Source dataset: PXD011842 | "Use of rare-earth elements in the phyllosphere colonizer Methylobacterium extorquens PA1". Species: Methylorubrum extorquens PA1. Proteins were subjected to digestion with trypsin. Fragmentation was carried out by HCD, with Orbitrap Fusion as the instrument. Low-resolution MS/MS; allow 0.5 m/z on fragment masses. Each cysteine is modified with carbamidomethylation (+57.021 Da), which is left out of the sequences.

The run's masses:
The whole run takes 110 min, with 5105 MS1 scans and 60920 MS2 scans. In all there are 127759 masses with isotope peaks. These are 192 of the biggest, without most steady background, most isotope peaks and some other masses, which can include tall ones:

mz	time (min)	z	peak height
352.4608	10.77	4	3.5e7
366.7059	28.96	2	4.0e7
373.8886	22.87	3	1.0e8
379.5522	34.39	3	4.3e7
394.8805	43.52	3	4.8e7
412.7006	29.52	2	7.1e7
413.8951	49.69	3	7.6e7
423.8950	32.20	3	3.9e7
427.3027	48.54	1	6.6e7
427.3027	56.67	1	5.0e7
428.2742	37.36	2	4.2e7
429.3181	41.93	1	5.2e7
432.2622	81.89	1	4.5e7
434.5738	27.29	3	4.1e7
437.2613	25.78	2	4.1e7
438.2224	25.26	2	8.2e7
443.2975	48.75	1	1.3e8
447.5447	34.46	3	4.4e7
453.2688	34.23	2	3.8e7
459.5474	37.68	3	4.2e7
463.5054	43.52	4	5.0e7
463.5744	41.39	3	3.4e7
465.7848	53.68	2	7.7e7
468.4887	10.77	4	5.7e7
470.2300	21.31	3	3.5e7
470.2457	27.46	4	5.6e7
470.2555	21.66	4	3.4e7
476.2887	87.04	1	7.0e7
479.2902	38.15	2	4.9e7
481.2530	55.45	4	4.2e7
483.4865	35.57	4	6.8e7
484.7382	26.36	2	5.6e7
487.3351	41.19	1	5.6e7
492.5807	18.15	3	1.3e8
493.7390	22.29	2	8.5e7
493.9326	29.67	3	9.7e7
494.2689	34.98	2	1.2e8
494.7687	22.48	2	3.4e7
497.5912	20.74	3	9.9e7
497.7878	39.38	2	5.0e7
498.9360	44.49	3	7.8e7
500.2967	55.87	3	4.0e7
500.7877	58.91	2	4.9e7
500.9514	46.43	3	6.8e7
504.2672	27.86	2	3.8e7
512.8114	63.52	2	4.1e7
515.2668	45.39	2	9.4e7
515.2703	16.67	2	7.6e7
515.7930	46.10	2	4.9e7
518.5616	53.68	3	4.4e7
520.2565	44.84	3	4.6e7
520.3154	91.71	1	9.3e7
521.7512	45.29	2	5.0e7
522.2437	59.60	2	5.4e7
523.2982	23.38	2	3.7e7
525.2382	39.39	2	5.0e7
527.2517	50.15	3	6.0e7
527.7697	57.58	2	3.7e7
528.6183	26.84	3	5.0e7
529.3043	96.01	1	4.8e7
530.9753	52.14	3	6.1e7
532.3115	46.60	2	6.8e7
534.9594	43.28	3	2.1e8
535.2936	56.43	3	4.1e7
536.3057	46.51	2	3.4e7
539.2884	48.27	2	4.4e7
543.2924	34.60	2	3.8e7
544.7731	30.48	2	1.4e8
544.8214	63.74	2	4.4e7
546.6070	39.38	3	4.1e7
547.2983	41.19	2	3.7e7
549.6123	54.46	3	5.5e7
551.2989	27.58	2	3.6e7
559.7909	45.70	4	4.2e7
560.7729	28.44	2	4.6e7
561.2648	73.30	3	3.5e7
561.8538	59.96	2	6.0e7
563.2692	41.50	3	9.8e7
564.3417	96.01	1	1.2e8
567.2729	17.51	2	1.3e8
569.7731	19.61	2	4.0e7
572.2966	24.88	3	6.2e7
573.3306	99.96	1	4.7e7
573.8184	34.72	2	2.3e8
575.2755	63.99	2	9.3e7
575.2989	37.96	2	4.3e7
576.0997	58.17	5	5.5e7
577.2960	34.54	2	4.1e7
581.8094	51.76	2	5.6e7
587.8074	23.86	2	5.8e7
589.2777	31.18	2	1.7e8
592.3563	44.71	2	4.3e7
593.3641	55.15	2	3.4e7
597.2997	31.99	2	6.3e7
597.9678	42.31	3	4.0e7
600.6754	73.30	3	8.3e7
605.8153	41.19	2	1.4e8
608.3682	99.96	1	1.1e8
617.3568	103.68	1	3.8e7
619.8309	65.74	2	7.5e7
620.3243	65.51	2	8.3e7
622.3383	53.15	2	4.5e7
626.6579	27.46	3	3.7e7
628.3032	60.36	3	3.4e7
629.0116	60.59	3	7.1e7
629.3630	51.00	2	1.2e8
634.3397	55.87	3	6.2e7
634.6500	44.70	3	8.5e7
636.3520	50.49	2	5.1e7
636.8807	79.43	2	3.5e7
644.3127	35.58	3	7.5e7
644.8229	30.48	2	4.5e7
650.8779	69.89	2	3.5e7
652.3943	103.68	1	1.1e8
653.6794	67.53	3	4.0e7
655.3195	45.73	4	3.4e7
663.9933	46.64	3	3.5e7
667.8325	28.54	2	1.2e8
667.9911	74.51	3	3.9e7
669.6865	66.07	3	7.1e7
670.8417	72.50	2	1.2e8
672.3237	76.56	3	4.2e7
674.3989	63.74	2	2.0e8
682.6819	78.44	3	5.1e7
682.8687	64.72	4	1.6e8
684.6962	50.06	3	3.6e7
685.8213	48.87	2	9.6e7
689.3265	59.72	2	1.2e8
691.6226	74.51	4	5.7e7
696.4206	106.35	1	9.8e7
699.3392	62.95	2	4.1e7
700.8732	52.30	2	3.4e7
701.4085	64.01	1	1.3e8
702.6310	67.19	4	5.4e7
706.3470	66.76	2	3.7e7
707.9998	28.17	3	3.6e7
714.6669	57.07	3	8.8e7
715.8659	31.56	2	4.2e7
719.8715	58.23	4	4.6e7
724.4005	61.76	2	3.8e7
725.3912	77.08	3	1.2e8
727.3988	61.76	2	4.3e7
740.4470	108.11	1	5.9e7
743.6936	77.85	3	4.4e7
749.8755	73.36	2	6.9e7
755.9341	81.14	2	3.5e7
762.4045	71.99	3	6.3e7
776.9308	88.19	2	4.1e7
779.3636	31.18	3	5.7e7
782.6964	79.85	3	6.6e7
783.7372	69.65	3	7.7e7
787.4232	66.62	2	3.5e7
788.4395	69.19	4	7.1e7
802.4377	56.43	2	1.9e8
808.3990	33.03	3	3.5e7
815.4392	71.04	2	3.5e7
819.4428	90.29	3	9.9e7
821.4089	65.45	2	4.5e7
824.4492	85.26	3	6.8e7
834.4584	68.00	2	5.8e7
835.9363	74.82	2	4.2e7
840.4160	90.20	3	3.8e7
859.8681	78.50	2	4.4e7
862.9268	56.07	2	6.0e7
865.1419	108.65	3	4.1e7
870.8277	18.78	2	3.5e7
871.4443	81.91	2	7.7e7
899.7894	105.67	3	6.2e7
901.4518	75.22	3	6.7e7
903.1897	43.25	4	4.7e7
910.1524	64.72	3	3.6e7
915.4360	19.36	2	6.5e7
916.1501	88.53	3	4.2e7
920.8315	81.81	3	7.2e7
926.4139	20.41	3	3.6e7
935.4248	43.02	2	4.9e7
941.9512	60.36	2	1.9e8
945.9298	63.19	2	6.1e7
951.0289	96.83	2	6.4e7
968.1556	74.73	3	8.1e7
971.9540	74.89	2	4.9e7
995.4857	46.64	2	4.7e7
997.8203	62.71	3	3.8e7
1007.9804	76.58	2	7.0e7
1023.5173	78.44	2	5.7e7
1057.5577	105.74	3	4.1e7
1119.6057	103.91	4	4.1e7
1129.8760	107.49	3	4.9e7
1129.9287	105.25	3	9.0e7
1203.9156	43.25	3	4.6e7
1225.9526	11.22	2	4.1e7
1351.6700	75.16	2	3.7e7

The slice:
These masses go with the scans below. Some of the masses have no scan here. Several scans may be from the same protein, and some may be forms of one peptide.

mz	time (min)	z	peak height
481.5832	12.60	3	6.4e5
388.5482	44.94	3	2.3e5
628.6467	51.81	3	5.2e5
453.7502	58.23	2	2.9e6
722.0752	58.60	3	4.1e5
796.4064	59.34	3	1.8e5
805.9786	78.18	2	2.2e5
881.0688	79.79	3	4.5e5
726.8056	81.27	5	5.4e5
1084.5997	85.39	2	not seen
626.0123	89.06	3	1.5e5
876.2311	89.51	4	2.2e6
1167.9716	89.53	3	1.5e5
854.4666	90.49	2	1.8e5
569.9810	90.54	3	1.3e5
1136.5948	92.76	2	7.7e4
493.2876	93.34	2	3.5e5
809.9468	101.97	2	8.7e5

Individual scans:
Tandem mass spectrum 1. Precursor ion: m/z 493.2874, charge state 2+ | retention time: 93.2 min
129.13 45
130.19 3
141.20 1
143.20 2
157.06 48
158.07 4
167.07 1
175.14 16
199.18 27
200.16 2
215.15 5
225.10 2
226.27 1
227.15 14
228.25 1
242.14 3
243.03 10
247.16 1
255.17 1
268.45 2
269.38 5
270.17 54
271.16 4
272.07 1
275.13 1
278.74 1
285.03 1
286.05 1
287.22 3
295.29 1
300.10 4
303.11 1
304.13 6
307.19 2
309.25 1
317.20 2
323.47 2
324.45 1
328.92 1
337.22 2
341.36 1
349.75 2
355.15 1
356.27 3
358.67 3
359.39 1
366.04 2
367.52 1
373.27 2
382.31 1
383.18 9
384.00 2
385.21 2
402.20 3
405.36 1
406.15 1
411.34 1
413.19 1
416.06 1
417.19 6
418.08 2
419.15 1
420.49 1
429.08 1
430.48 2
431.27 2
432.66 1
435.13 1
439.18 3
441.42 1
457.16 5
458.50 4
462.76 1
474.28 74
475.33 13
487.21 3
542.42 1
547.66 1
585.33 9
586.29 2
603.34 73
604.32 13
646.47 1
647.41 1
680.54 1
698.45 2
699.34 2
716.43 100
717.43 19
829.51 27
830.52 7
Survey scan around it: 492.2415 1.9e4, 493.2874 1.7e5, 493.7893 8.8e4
Fragment assignments: 129.13: a1 | 157.06: b1 | 175.14: y1 | 242.14: a2 | 270.17: b2 | 287.22: y2-NH3 | 304.13: y2 | 358.67: y6 2+ | 383.18: b3 | 384.00: b3 isotope | 417.19: y3 | 418.08: y3 isotope | 457.16: y4-NH3 | 474.28: y4 | 475.33: y4 isotope | 585.33: y5-H2O | 603.34: y5 | 604.32: y5 isotope | 699.34: y6-NH3 | 716.43: y6 | 717.43: y6 isotope | 829.51: y7 | 830.52: y7 isotope
Candidate sequences:
1. [Carbamyl]-LILEGIER (0.90)

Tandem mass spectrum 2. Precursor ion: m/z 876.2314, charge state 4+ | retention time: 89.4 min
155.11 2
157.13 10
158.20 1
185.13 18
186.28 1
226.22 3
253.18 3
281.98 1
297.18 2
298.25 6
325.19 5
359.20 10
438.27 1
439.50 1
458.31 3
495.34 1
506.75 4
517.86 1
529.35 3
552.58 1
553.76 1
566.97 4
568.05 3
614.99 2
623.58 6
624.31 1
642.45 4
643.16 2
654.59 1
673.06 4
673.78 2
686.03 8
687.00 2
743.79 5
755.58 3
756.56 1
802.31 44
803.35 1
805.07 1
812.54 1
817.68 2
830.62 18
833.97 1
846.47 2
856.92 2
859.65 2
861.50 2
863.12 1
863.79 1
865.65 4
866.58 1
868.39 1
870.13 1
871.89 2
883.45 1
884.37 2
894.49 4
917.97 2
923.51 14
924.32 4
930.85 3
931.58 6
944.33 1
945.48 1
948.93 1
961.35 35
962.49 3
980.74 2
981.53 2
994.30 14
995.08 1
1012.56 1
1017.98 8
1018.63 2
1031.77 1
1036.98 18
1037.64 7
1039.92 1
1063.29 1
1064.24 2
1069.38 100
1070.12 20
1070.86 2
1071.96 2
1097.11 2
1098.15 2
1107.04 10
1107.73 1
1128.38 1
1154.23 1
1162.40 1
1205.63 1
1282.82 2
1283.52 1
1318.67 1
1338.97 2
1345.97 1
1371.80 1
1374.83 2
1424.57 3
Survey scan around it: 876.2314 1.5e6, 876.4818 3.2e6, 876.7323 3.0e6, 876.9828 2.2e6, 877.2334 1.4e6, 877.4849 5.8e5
Fragment assignments: 157.13: a2 or y1-H2O | 185.13: b2 | 298.25: b3 | 359.20: y3 | 458.31: y4 | 506.75: y9 2+ | 529.35: y5 | 642.45: y6 | 755.58: y7 | 756.56: y7 isotope | 871.89: p-H2O 4+ | 923.51: y26 3+ | 930.85: y17 2+ | 980.74: y18 2+ | 994.30: y28 3+ | 1017.98: y29 3+ | 1036.98: y19 2+ | 1069.38: y31 3+ | 1107.04: y32 3+ or y21-NH3 2+
Candidate sequences:
1. AIIPGAVISVRPVGVLVMEDDGGEDEKIIAVPSR (0.99)

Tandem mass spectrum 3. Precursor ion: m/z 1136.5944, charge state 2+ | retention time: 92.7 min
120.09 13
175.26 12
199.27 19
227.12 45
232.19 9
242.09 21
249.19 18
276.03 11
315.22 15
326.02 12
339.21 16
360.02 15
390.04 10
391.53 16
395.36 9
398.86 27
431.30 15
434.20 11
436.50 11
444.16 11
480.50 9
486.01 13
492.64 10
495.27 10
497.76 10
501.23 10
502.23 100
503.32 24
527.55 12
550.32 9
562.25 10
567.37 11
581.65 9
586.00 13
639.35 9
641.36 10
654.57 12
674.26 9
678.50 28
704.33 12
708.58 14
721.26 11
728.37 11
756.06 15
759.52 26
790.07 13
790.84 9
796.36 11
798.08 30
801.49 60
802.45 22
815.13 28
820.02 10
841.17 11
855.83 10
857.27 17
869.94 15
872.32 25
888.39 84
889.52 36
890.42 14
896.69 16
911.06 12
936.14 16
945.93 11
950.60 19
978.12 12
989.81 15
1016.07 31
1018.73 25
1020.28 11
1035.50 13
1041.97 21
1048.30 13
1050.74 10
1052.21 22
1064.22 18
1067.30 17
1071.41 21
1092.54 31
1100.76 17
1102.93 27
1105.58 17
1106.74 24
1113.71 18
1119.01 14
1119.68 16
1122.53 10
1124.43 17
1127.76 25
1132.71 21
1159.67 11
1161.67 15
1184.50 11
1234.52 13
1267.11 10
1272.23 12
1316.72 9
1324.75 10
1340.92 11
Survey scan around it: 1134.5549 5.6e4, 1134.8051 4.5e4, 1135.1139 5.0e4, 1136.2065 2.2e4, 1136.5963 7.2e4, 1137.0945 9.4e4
Fragment assignments: 120.09: immonium F | 175.26: y1 | 199.27: a2 | 227.12: b2 | 276.03: y2 | 502.23: y4 | 503.32: y4 isotope | 641.36: b6-NH3 | 704.33: y6 | 801.49: y7 | 802.45: y7 isotope | 888.39: y8 | 889.52: y8 isotope | 1127.76: p-H2O 2+ | 1316.72: y12
Candidate sequences:
1. LLVFANNLATDLVSPSDPETR (0.99)

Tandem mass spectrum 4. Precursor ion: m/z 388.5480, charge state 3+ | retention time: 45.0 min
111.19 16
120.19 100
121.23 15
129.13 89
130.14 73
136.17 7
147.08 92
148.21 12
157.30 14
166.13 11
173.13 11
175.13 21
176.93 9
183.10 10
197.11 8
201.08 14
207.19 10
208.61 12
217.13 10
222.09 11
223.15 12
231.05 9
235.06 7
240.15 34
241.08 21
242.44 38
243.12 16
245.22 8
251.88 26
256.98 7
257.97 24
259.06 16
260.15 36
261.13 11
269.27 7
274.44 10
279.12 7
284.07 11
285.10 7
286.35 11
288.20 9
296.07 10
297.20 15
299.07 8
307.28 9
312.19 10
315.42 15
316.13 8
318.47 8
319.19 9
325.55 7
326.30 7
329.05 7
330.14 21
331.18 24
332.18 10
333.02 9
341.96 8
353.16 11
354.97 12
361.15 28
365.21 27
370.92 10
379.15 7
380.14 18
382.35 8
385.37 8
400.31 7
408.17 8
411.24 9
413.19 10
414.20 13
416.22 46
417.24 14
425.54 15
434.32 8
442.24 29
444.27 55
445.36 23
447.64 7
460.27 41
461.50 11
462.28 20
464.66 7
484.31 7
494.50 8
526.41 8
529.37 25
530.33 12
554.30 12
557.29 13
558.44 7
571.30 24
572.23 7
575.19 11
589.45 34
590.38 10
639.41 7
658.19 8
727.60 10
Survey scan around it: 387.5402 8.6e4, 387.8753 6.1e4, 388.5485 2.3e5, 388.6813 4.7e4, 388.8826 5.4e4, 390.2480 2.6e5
Fragment assignments: 120.19: immonium F | 129.13: y1-H2O | 147.08: y1 | 240.15: b2-H2O | 243.12: y2-NH3 | 260.15: y2 | 288.20: b5 2+ | 331.18: y3 | 442.24: y4-H2O | 460.27: y4 | 462.28: b4
Candidate sequences:
1. EKGFLEEALK (0.99)

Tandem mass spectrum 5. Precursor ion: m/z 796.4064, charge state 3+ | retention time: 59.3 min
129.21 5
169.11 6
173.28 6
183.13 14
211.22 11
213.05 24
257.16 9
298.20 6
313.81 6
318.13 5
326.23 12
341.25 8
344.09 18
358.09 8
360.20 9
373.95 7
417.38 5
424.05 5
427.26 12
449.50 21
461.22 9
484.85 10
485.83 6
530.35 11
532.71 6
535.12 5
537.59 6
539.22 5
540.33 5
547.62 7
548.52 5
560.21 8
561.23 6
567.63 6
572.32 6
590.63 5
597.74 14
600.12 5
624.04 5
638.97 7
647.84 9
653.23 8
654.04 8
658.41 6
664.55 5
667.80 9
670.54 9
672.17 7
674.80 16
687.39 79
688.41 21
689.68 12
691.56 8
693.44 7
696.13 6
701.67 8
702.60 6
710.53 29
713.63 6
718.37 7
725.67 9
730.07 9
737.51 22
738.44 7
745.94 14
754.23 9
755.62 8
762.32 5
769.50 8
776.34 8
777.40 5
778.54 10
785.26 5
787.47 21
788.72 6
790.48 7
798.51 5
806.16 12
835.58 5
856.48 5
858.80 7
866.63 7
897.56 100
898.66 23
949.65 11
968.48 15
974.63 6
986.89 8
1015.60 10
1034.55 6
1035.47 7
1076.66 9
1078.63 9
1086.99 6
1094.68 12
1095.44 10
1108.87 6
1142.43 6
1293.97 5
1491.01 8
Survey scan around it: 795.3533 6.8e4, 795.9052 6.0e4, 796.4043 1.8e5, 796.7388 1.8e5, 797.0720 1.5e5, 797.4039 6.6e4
Fragment assignments: 129.21: b2 | 341.25: b4-NH3 | 358.09: b4 | 427.26: a5 | 449.50: y8 2+ | 461.22: y4 | 484.85: y9 2+ | 572.32: y5-H2O | 647.84: y12 2+ | 654.04: b13 2+ | 687.39: y6 | 688.41: y6 isotope | 710.53: b14 2+ | 897.56: y8 | 898.66: y8 isotope | 968.48: y9 | 1015.60: y19 2+ | 1076.66: b11-H2O | 1094.68: b11
Candidate sequences:
1. GANDPGRPDITPDIAPLPESAQR (0.99)

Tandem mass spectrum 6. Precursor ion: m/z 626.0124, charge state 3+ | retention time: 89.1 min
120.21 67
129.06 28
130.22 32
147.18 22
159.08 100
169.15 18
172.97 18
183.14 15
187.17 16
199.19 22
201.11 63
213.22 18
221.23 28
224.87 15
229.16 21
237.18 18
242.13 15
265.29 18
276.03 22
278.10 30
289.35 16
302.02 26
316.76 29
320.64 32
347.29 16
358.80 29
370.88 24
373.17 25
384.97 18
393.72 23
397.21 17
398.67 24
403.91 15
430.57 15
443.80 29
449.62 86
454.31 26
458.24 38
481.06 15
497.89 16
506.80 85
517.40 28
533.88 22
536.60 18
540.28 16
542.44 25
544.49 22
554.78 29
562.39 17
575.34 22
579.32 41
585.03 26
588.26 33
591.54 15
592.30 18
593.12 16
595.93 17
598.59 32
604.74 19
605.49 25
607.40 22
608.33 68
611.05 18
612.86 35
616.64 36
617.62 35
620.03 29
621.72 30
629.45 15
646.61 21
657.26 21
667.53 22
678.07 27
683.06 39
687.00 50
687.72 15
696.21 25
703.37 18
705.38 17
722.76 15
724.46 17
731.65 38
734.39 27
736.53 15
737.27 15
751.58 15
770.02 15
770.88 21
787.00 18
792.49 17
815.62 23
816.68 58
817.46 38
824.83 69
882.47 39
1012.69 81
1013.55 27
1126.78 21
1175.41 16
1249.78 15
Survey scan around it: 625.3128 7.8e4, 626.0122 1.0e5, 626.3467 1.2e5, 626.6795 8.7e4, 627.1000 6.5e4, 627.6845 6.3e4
Fragment assignments: 147.18: y1 | 159.08: immonium W | 201.11: a2 | 229.16: b2 | 397.21: b3-H2O | 458.24: y8 2+ | 506.80: y9 2+ | 517.40: y4 | 616.64: y5 | 696.21: y12 2+ | 731.65: y13 2+ | 737.27: b13 2+ | 816.68: y7 | 824.83: y14 2+ | 1012.69: y9 | 1013.55: y9 isotope | 1126.78: y10
Candidate sequences:
1. LDWATYNPVSLVLKEK (0.99)

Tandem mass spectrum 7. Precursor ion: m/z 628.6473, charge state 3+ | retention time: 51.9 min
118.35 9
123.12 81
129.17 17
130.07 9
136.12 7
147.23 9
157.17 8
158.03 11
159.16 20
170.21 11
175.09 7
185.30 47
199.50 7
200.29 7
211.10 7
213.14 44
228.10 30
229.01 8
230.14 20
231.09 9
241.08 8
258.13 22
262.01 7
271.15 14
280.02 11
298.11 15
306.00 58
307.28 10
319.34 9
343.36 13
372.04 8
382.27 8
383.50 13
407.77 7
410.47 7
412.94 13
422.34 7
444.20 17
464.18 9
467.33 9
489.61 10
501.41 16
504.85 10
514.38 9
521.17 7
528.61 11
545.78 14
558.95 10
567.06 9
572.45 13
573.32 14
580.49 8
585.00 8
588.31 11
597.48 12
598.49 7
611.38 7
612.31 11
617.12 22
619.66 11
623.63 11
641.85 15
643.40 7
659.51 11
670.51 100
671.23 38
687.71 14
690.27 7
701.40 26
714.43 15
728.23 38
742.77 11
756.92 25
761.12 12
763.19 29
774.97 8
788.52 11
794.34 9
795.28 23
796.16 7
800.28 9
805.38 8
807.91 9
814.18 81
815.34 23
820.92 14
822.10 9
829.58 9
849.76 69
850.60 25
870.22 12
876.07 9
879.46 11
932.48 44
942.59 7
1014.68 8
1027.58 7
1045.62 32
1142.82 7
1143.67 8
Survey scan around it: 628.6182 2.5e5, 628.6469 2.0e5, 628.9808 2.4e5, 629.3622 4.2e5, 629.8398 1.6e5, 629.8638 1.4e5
Fragment assignments: 157.17: y1-H2O | 159.16: immonium W | 175.09: y1 | 228.10: y2-H2O | 230.14: a2 | 258.13: b2 | 343.36: y3 | 444.20: y4 | 573.32: y5 | 670.51: y12 2+ | 728.23: y13 2+ | 814.18: y15 2+ | 849.76: y16 2+
Candidate sequences:
1. WAGDDPTREGLIETPAR (0.99)

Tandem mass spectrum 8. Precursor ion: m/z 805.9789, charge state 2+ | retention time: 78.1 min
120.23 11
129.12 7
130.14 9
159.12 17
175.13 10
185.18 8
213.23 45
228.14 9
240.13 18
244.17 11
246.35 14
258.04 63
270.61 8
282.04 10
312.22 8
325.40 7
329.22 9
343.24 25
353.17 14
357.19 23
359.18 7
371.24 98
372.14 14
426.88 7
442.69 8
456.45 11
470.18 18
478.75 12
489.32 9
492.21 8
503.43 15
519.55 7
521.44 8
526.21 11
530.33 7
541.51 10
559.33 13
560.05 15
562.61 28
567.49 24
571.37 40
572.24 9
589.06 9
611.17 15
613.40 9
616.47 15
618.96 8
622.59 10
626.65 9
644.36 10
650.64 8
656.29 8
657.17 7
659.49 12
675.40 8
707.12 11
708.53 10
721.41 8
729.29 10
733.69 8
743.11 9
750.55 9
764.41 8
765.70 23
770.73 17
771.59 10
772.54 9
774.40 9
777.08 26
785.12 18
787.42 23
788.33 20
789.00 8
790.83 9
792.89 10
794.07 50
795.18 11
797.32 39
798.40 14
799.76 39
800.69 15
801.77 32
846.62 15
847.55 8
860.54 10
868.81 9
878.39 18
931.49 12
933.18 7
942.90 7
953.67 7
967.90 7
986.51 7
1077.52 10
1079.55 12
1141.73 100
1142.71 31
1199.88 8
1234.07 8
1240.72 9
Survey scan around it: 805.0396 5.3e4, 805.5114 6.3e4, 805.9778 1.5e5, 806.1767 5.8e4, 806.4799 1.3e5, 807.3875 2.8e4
Fragment assignments: 129.12: y1-H2O | 130.14: y1-NH3 | 159.12: b2 | 240.13: b3-H2O | 246.35: y2 | 258.04: b3 | 343.24: a4 | 353.17: b4-H2O | 359.18: y3 | 371.24: b4 | 372.14: b4 isotope | 503.43: y5 | 567.49: b6 | 571.37: y11 2+ | 616.47: y6 | 797.32: p-H2O 2+ | 1141.73: y11 | 1142.71: y11 isotope | 1240.72: y12
Candidate sequences:
1. SAVIVPNSNLISGIVK (0.99)

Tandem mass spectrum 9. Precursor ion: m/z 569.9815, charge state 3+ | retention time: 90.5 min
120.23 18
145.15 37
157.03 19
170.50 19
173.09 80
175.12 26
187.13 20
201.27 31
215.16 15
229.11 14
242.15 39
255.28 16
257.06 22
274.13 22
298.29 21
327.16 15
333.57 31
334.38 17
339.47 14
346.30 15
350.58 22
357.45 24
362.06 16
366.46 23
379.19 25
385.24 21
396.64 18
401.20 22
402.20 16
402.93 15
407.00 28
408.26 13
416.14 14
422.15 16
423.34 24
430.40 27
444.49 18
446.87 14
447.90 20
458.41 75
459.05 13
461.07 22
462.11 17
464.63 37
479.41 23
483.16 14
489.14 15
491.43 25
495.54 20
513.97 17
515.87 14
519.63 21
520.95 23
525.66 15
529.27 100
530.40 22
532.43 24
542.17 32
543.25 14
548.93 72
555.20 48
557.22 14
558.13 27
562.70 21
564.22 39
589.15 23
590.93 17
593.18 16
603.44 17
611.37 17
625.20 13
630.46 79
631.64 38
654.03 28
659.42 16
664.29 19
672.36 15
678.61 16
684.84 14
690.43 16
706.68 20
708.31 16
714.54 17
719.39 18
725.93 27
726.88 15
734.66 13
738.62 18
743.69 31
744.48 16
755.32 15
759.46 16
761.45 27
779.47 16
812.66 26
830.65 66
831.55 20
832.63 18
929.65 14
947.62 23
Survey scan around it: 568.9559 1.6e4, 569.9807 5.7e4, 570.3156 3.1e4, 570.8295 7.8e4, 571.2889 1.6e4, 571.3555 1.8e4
Fragment assignments: 145.15: a2 | 173.09: b2 | 175.12: y1 | 242.15: b3-H2O | 274.13: y2 | 416.14: y8 2+ | 430.40: b5 | 458.41: y4 | 529.27: y5 | 530.40: y5 isotope | 564.22: p-H2O 3+ | 630.46: y6 | 631.64: y6 isotope | 708.31: b7 | 743.69: y7 | 779.47: b8 | 830.65: y8 | 831.55: y8 isotope | 929.65: y9
Candidate sequences:
1. TASLGYDAVSLTAALVR (0.99)

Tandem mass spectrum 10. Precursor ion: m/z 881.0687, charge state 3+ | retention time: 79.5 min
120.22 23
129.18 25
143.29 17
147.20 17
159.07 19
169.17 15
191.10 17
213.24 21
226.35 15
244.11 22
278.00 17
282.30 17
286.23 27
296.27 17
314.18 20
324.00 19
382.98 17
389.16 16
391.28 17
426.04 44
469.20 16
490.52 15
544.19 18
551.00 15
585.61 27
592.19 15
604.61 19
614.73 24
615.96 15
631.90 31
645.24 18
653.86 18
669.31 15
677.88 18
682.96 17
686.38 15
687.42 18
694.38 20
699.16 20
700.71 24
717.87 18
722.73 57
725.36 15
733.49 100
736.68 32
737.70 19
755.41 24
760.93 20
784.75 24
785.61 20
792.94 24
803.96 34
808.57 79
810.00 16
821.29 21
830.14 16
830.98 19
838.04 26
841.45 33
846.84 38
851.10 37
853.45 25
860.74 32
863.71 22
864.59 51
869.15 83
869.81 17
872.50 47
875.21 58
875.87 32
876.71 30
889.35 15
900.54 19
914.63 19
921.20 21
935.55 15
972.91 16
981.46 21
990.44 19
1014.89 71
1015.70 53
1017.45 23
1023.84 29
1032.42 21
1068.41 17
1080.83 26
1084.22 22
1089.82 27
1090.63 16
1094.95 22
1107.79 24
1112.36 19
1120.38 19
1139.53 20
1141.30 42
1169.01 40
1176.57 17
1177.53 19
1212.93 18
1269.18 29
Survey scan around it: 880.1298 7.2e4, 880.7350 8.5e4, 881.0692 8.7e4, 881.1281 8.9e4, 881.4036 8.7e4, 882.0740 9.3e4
Fragment assignments: no assignments
Candidate sequences: no reliable match

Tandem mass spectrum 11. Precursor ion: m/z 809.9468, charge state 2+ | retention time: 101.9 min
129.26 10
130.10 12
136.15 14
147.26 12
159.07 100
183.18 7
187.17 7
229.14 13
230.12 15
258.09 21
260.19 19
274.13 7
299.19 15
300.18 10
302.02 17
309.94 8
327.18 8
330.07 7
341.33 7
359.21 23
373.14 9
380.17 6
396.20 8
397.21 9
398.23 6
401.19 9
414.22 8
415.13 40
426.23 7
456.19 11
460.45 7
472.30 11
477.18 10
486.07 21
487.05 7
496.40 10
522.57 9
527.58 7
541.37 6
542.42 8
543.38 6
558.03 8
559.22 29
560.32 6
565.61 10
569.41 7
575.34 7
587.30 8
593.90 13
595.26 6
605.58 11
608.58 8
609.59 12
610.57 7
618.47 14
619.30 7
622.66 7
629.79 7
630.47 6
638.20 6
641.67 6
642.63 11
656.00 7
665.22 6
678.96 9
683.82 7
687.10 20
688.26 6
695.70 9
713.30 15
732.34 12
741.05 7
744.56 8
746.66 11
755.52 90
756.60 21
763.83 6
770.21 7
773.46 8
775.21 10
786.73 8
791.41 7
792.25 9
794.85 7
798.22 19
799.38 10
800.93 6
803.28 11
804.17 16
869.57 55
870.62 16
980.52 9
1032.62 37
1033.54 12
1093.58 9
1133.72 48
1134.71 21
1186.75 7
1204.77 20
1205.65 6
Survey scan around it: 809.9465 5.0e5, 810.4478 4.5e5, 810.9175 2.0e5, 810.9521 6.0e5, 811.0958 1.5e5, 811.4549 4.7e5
Compared with scan 6, this peptide measures about 257.14 Da lighter. Shared peaks include scan 6's b2 and y1. Moved by the same mass: that scan's y4 to 260.19 (y2 here), y5 to 359.21 (y3 here), y9 to 755.52 (y7 here), y10 to 869.57 (y8 here).
Fragment assignments: 130.10: y1-NH3 | 136.15: immonium Y | 147.26: y1 | 159.07: immonium W | 229.14: b2 | 260.19: y2 | 341.33: y3-H2O | 359.21: y3 | 397.21: b3-H2O | 415.13: b3 | 472.30: y4 | 541.37: y5-H2O | 559.22: a5 or y5 | 569.41: b5-H2O | 587.30: b5 | 732.34: b6-H2O | 755.52: y7 | 756.60: y7 isotope | 800.93: p-H2O 2+ | 869.57: y8 | 870.62: y8 isotope | 1032.62: y9 | 1033.54: y9 isotope | 1133.72: y10 | 1134.71: y10 isotope | 1186.75: y11-H2O | 1204.77: y11 | 1205.65: y11 isotope
Candidate sequences:
1. LDWATYNPVSLVLK (0.99)

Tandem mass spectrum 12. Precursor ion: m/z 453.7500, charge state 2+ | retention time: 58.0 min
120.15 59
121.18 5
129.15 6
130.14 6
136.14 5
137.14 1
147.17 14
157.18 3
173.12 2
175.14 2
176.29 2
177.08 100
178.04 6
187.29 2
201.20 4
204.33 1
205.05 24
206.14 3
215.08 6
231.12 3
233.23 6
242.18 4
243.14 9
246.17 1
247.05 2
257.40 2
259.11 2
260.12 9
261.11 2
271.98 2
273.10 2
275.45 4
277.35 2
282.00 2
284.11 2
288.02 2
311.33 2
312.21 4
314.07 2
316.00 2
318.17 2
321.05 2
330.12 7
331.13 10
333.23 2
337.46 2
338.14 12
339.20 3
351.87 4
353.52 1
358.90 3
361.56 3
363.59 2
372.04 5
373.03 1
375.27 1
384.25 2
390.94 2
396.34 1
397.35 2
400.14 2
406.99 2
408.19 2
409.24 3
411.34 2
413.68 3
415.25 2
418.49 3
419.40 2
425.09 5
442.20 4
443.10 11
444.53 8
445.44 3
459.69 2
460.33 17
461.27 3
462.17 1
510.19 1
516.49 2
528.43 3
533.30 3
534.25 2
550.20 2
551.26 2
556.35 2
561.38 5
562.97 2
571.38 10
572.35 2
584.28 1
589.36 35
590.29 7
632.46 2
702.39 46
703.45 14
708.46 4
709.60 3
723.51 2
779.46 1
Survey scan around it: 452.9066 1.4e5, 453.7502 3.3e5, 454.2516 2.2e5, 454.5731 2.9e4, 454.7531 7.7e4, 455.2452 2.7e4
Compared with scan 4, this peptide measures about 257.14 Da lighter. The peaks in common include that scan's y1, y2, y3 and y4. Shifted by that mass: scan 4's b4 to 205.05 (b2 here).
Fragment assignments: 120.15: immonium F | 147.17: y1 | 177.08: a2 | 205.05: b2 | 242.18: y2-H2O | 243.14: y2-NH3 | 260.12: y2 | 331.13: y3 | 442.20: y4-H2O | 443.10: y4-NH3 | 460.33: y4 | 461.27: y4 isotope | 571.38: y5-H2O | 589.36: y5 | 590.29: y5 isotope | 702.39: y6 | 703.45: y6 isotope
Candidate sequences:
1. GFLEEALK (0.99)

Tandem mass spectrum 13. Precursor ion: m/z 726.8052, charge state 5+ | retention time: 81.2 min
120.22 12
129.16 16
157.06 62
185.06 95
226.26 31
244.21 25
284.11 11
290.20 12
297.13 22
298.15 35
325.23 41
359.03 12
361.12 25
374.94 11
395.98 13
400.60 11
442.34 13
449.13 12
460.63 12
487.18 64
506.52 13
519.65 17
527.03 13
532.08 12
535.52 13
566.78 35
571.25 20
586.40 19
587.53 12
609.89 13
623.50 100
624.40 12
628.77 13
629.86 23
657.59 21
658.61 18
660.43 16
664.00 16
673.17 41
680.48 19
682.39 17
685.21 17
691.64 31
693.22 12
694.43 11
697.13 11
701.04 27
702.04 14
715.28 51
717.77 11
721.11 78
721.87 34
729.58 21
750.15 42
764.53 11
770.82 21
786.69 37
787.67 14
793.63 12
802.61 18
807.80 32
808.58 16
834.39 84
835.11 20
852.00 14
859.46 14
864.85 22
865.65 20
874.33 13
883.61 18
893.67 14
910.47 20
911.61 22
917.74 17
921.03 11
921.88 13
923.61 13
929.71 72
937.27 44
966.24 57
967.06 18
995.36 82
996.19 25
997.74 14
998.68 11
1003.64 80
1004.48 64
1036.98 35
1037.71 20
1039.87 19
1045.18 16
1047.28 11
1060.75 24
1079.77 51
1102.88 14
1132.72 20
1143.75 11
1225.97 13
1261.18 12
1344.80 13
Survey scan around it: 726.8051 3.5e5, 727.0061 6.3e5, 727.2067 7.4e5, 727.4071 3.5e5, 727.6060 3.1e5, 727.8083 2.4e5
Against scan 2, the neutral mass is about 128.09 Da heavier. The peaks in common include scan 2's b2 and b3. Shifted by that mass, divided by the ion's charge: that scan's y3 to 487.18 (y4 here), y4 to 586.40 (y5 here), y7 to 883.61 (y8 here), y17 2+ to 995.36 (y18 2+ here), y26 3+ to 966.24 (y27 3+ here).
Fragment assignments: 157.06: a2 | 185.06: b2 | 244.21: y4 2+ | 298.15: b3 | 442.34: y8 2+ | 487.18: y4 | 506.52: y9 2+ | 586.40: y5 | 715.28: b15 2+ | 750.15: y14 2+ | 786.69: y22 3+ | 852.00: y24 3+ | 883.61: y8 | 929.71: y17 2+ | 966.24: y27 3+ | 995.36: y18 2+ | 1003.64: y28 3+
Candidate sequences:
1. AIIPGAVISVRPVGVLVMEDDGGEDEKIIAVPSRK (0.99)

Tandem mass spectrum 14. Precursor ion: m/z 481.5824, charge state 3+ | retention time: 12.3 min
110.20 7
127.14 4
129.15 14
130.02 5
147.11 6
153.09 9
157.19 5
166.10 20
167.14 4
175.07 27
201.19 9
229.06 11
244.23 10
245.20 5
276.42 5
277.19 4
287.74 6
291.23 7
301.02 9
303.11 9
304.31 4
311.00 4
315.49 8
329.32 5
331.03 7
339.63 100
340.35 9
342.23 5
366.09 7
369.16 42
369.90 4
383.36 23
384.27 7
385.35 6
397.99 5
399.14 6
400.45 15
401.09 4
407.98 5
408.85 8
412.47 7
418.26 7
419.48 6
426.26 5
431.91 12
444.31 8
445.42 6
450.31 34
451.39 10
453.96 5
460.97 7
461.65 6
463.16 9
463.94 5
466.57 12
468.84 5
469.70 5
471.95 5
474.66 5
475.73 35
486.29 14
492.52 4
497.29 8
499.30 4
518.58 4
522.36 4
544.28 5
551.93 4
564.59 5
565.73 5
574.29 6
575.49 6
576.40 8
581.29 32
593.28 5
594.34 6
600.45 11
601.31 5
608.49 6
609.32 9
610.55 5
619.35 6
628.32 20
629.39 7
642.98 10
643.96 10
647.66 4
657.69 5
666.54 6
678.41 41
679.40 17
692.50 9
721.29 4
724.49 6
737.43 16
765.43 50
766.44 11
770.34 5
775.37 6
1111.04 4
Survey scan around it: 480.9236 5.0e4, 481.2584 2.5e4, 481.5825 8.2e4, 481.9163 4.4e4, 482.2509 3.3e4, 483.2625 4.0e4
Fragment assignments: 110.20: immonium H | 129.15: b2 | 175.07: y1 | 244.23: b3 | 303.11: y2 | 339.63: y5 2+ | 383.36: b7 2+ | 431.91: b8 2+ | 450.31: y3 | 451.39: y3 isotope | 475.73: p-H2O 3+ | 497.29: b9 2+ | 499.30: b5 | 522.36: y8 2+ | 581.29: y4 | 600.45: y9 2+ | 628.32: b6 | 629.39: b6 isotope | 678.41: y5 | 679.40: y5 isotope | 765.43: b7 | 766.44: b7 isotope
Candidate sequences:
1. AGDRVEHPMFKR (0.99)

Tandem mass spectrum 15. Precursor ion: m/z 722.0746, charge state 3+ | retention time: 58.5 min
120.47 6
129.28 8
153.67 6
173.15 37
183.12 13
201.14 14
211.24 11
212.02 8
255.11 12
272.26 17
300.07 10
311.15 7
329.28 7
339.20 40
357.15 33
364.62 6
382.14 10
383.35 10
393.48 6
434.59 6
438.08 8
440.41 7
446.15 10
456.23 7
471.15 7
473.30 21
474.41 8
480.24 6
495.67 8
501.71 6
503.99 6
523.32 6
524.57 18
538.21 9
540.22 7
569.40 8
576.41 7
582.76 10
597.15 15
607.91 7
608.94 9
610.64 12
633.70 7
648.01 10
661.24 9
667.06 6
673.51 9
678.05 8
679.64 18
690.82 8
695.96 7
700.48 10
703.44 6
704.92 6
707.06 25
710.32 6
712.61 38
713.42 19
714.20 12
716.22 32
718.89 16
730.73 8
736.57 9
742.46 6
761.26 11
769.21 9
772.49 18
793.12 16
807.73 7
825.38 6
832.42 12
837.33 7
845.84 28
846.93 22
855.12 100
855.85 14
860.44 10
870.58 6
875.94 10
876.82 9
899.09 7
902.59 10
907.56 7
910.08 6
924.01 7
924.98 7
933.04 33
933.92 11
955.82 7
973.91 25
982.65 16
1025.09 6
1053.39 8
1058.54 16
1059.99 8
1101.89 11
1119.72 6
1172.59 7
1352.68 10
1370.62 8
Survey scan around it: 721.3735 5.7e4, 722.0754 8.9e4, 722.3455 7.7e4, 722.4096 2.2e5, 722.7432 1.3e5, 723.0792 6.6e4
Fragment assignments: 173.15: a2 | 183.12: b2-H2O | 201.14: b2 | 272.26: a3 | 300.07: b3 | 339.20: b4-H2O | 357.15: b4 | 473.30: y4 | 474.41: y4 isotope | 538.21: y16 3+ | 608.94: y12 2+ | 673.51: y6 | 716.22: p-H2O 3+ | 855.12: y17 2+ | 902.59: y9 | 933.04: y19 2+ | 982.65: y20 2+ | 1370.62: y14
Candidate sequences:
1. SLVGVPLKGPDQAGTATVGQIR (0.99)

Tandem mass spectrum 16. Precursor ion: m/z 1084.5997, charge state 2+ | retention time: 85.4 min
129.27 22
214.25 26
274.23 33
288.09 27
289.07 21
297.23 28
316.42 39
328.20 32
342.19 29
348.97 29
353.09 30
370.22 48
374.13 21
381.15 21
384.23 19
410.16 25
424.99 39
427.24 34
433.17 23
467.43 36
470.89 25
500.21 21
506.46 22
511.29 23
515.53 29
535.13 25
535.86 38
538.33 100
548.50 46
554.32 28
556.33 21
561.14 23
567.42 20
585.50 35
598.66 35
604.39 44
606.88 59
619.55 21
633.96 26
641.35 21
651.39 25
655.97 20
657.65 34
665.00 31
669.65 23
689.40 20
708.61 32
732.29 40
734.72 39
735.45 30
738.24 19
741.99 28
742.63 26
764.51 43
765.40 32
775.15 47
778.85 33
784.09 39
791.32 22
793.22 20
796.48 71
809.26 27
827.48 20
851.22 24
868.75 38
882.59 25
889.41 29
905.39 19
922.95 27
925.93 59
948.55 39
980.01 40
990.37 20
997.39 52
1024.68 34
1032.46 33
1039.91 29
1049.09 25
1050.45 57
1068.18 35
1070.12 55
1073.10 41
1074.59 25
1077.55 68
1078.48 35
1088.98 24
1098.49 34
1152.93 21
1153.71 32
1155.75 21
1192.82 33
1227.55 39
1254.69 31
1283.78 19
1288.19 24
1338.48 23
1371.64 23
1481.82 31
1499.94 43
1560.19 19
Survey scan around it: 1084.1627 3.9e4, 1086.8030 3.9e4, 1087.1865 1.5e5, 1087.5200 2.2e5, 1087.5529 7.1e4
Fragment assignments: 214.25: b3 | 274.23: y2 | 515.53: y5 | 538.33: b7-H2O | 556.33: b7 | 641.35: a8 | 651.39: b8-H2O | 669.65: b8 | 796.48: y8 | 827.48: b10 | 1024.68: y10 | 1049.09: y22 2+ | 1153.71: y11 | 1254.69: y12 | 1499.94: y15
Candidate sequences:
1. AAALAGTLGTSTEVEPALAGLVR (0.99)

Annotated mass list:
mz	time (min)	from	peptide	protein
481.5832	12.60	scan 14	AGDRVEHPMFKR	DUF192 domain-containing protein (A0A2N9APS6)
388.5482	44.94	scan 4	EKGFLEEALK	Putative aliphatic sulfonates-binding protein (A0AAX3WFX3)
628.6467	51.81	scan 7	WAGDDPTREGLIETPAR	folE
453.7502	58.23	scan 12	GFLEEALK	Putative aliphatic sulfonates-binding protein (A0AAX3WFX3)
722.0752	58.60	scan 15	SLVGVPLKGPDQAGTATVGQIR	histidine kinase (A0AAX3WMS3)
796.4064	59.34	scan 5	GANDPGRPDITPDIAPLPESAQR	folE
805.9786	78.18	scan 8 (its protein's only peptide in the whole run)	SAVIVPNSNLISGIVK	Mechanosensitive ion channel family protein (A0AAX3WES0) (rests on one peptide)
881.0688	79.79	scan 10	unlabelled	-
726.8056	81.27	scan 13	AIIPGAVISVRPVGVLVMEDDGGEDEKIIAVPSRK	ppa
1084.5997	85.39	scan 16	AAALAGTLGTSTEVEPALAGLVR	histidine kinase (A0AAX3WMS3)
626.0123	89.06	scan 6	LDWATYNPVSLVLKEK	Putative aliphatic sulfonates-binding protein (A0AAX3WFX3)
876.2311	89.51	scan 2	AIIPGAVISVRPVGVLVMEDDGGEDEKIIAVPSR	ppa
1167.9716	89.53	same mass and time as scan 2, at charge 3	AIIPGAVISVRPVGVLVMEDDGGEDEKIIAVPSR	ppa
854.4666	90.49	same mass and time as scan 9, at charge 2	TASLGYDAVSLTAALVR	Putative extracellular ligand-binding receptor (A0A2N9AZ63)
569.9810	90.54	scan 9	TASLGYDAVSLTAALVR	Putative extracellular ligand-binding receptor (A0A2N9AZ63)
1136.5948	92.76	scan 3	LLVFANNLATDLVSPSDPETR	histidine kinase (A0AAX3WMS3)
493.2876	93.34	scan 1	[Carbamyl]-LILEGIER	ppa
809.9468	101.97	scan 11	LDWATYNPVSLVLK	Putative aliphatic sulfonates-binding protein (A0AAX3WFX3)

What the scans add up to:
- Scans 1, 2 and 13: 3 peptides of Inorganic pyrophosphatase (ppa, A0A1S1P3D7, Methylorubrum extorquens). These scans cover residues 79-113 and 165-172 of its 179 residues.
- Scans 3, 15 and 16: 3 peptides of histidine kinase (KEC54_08210, A0AAX3WMS3, Methylorubrum extorquens). These scans cover residues 54-74, 109-130 and 307-329 of its 471 residues.
- Scans 4, 6, 11 and 12: 4 peptides of Putative aliphatic sulfonates-binding protein (KEC54_01430, A0AAX3WFX3, Methylorubrum extorquens). These scans cover residues 34-57 of its 324 residues.
- Scans 5 and 7: 2 peptides of GTP cyclohydrolase 1 (folE, Q84FV8, Methylorubrum extorquens). These scans cover residues 49-71 and 96-112 of its 269 residues.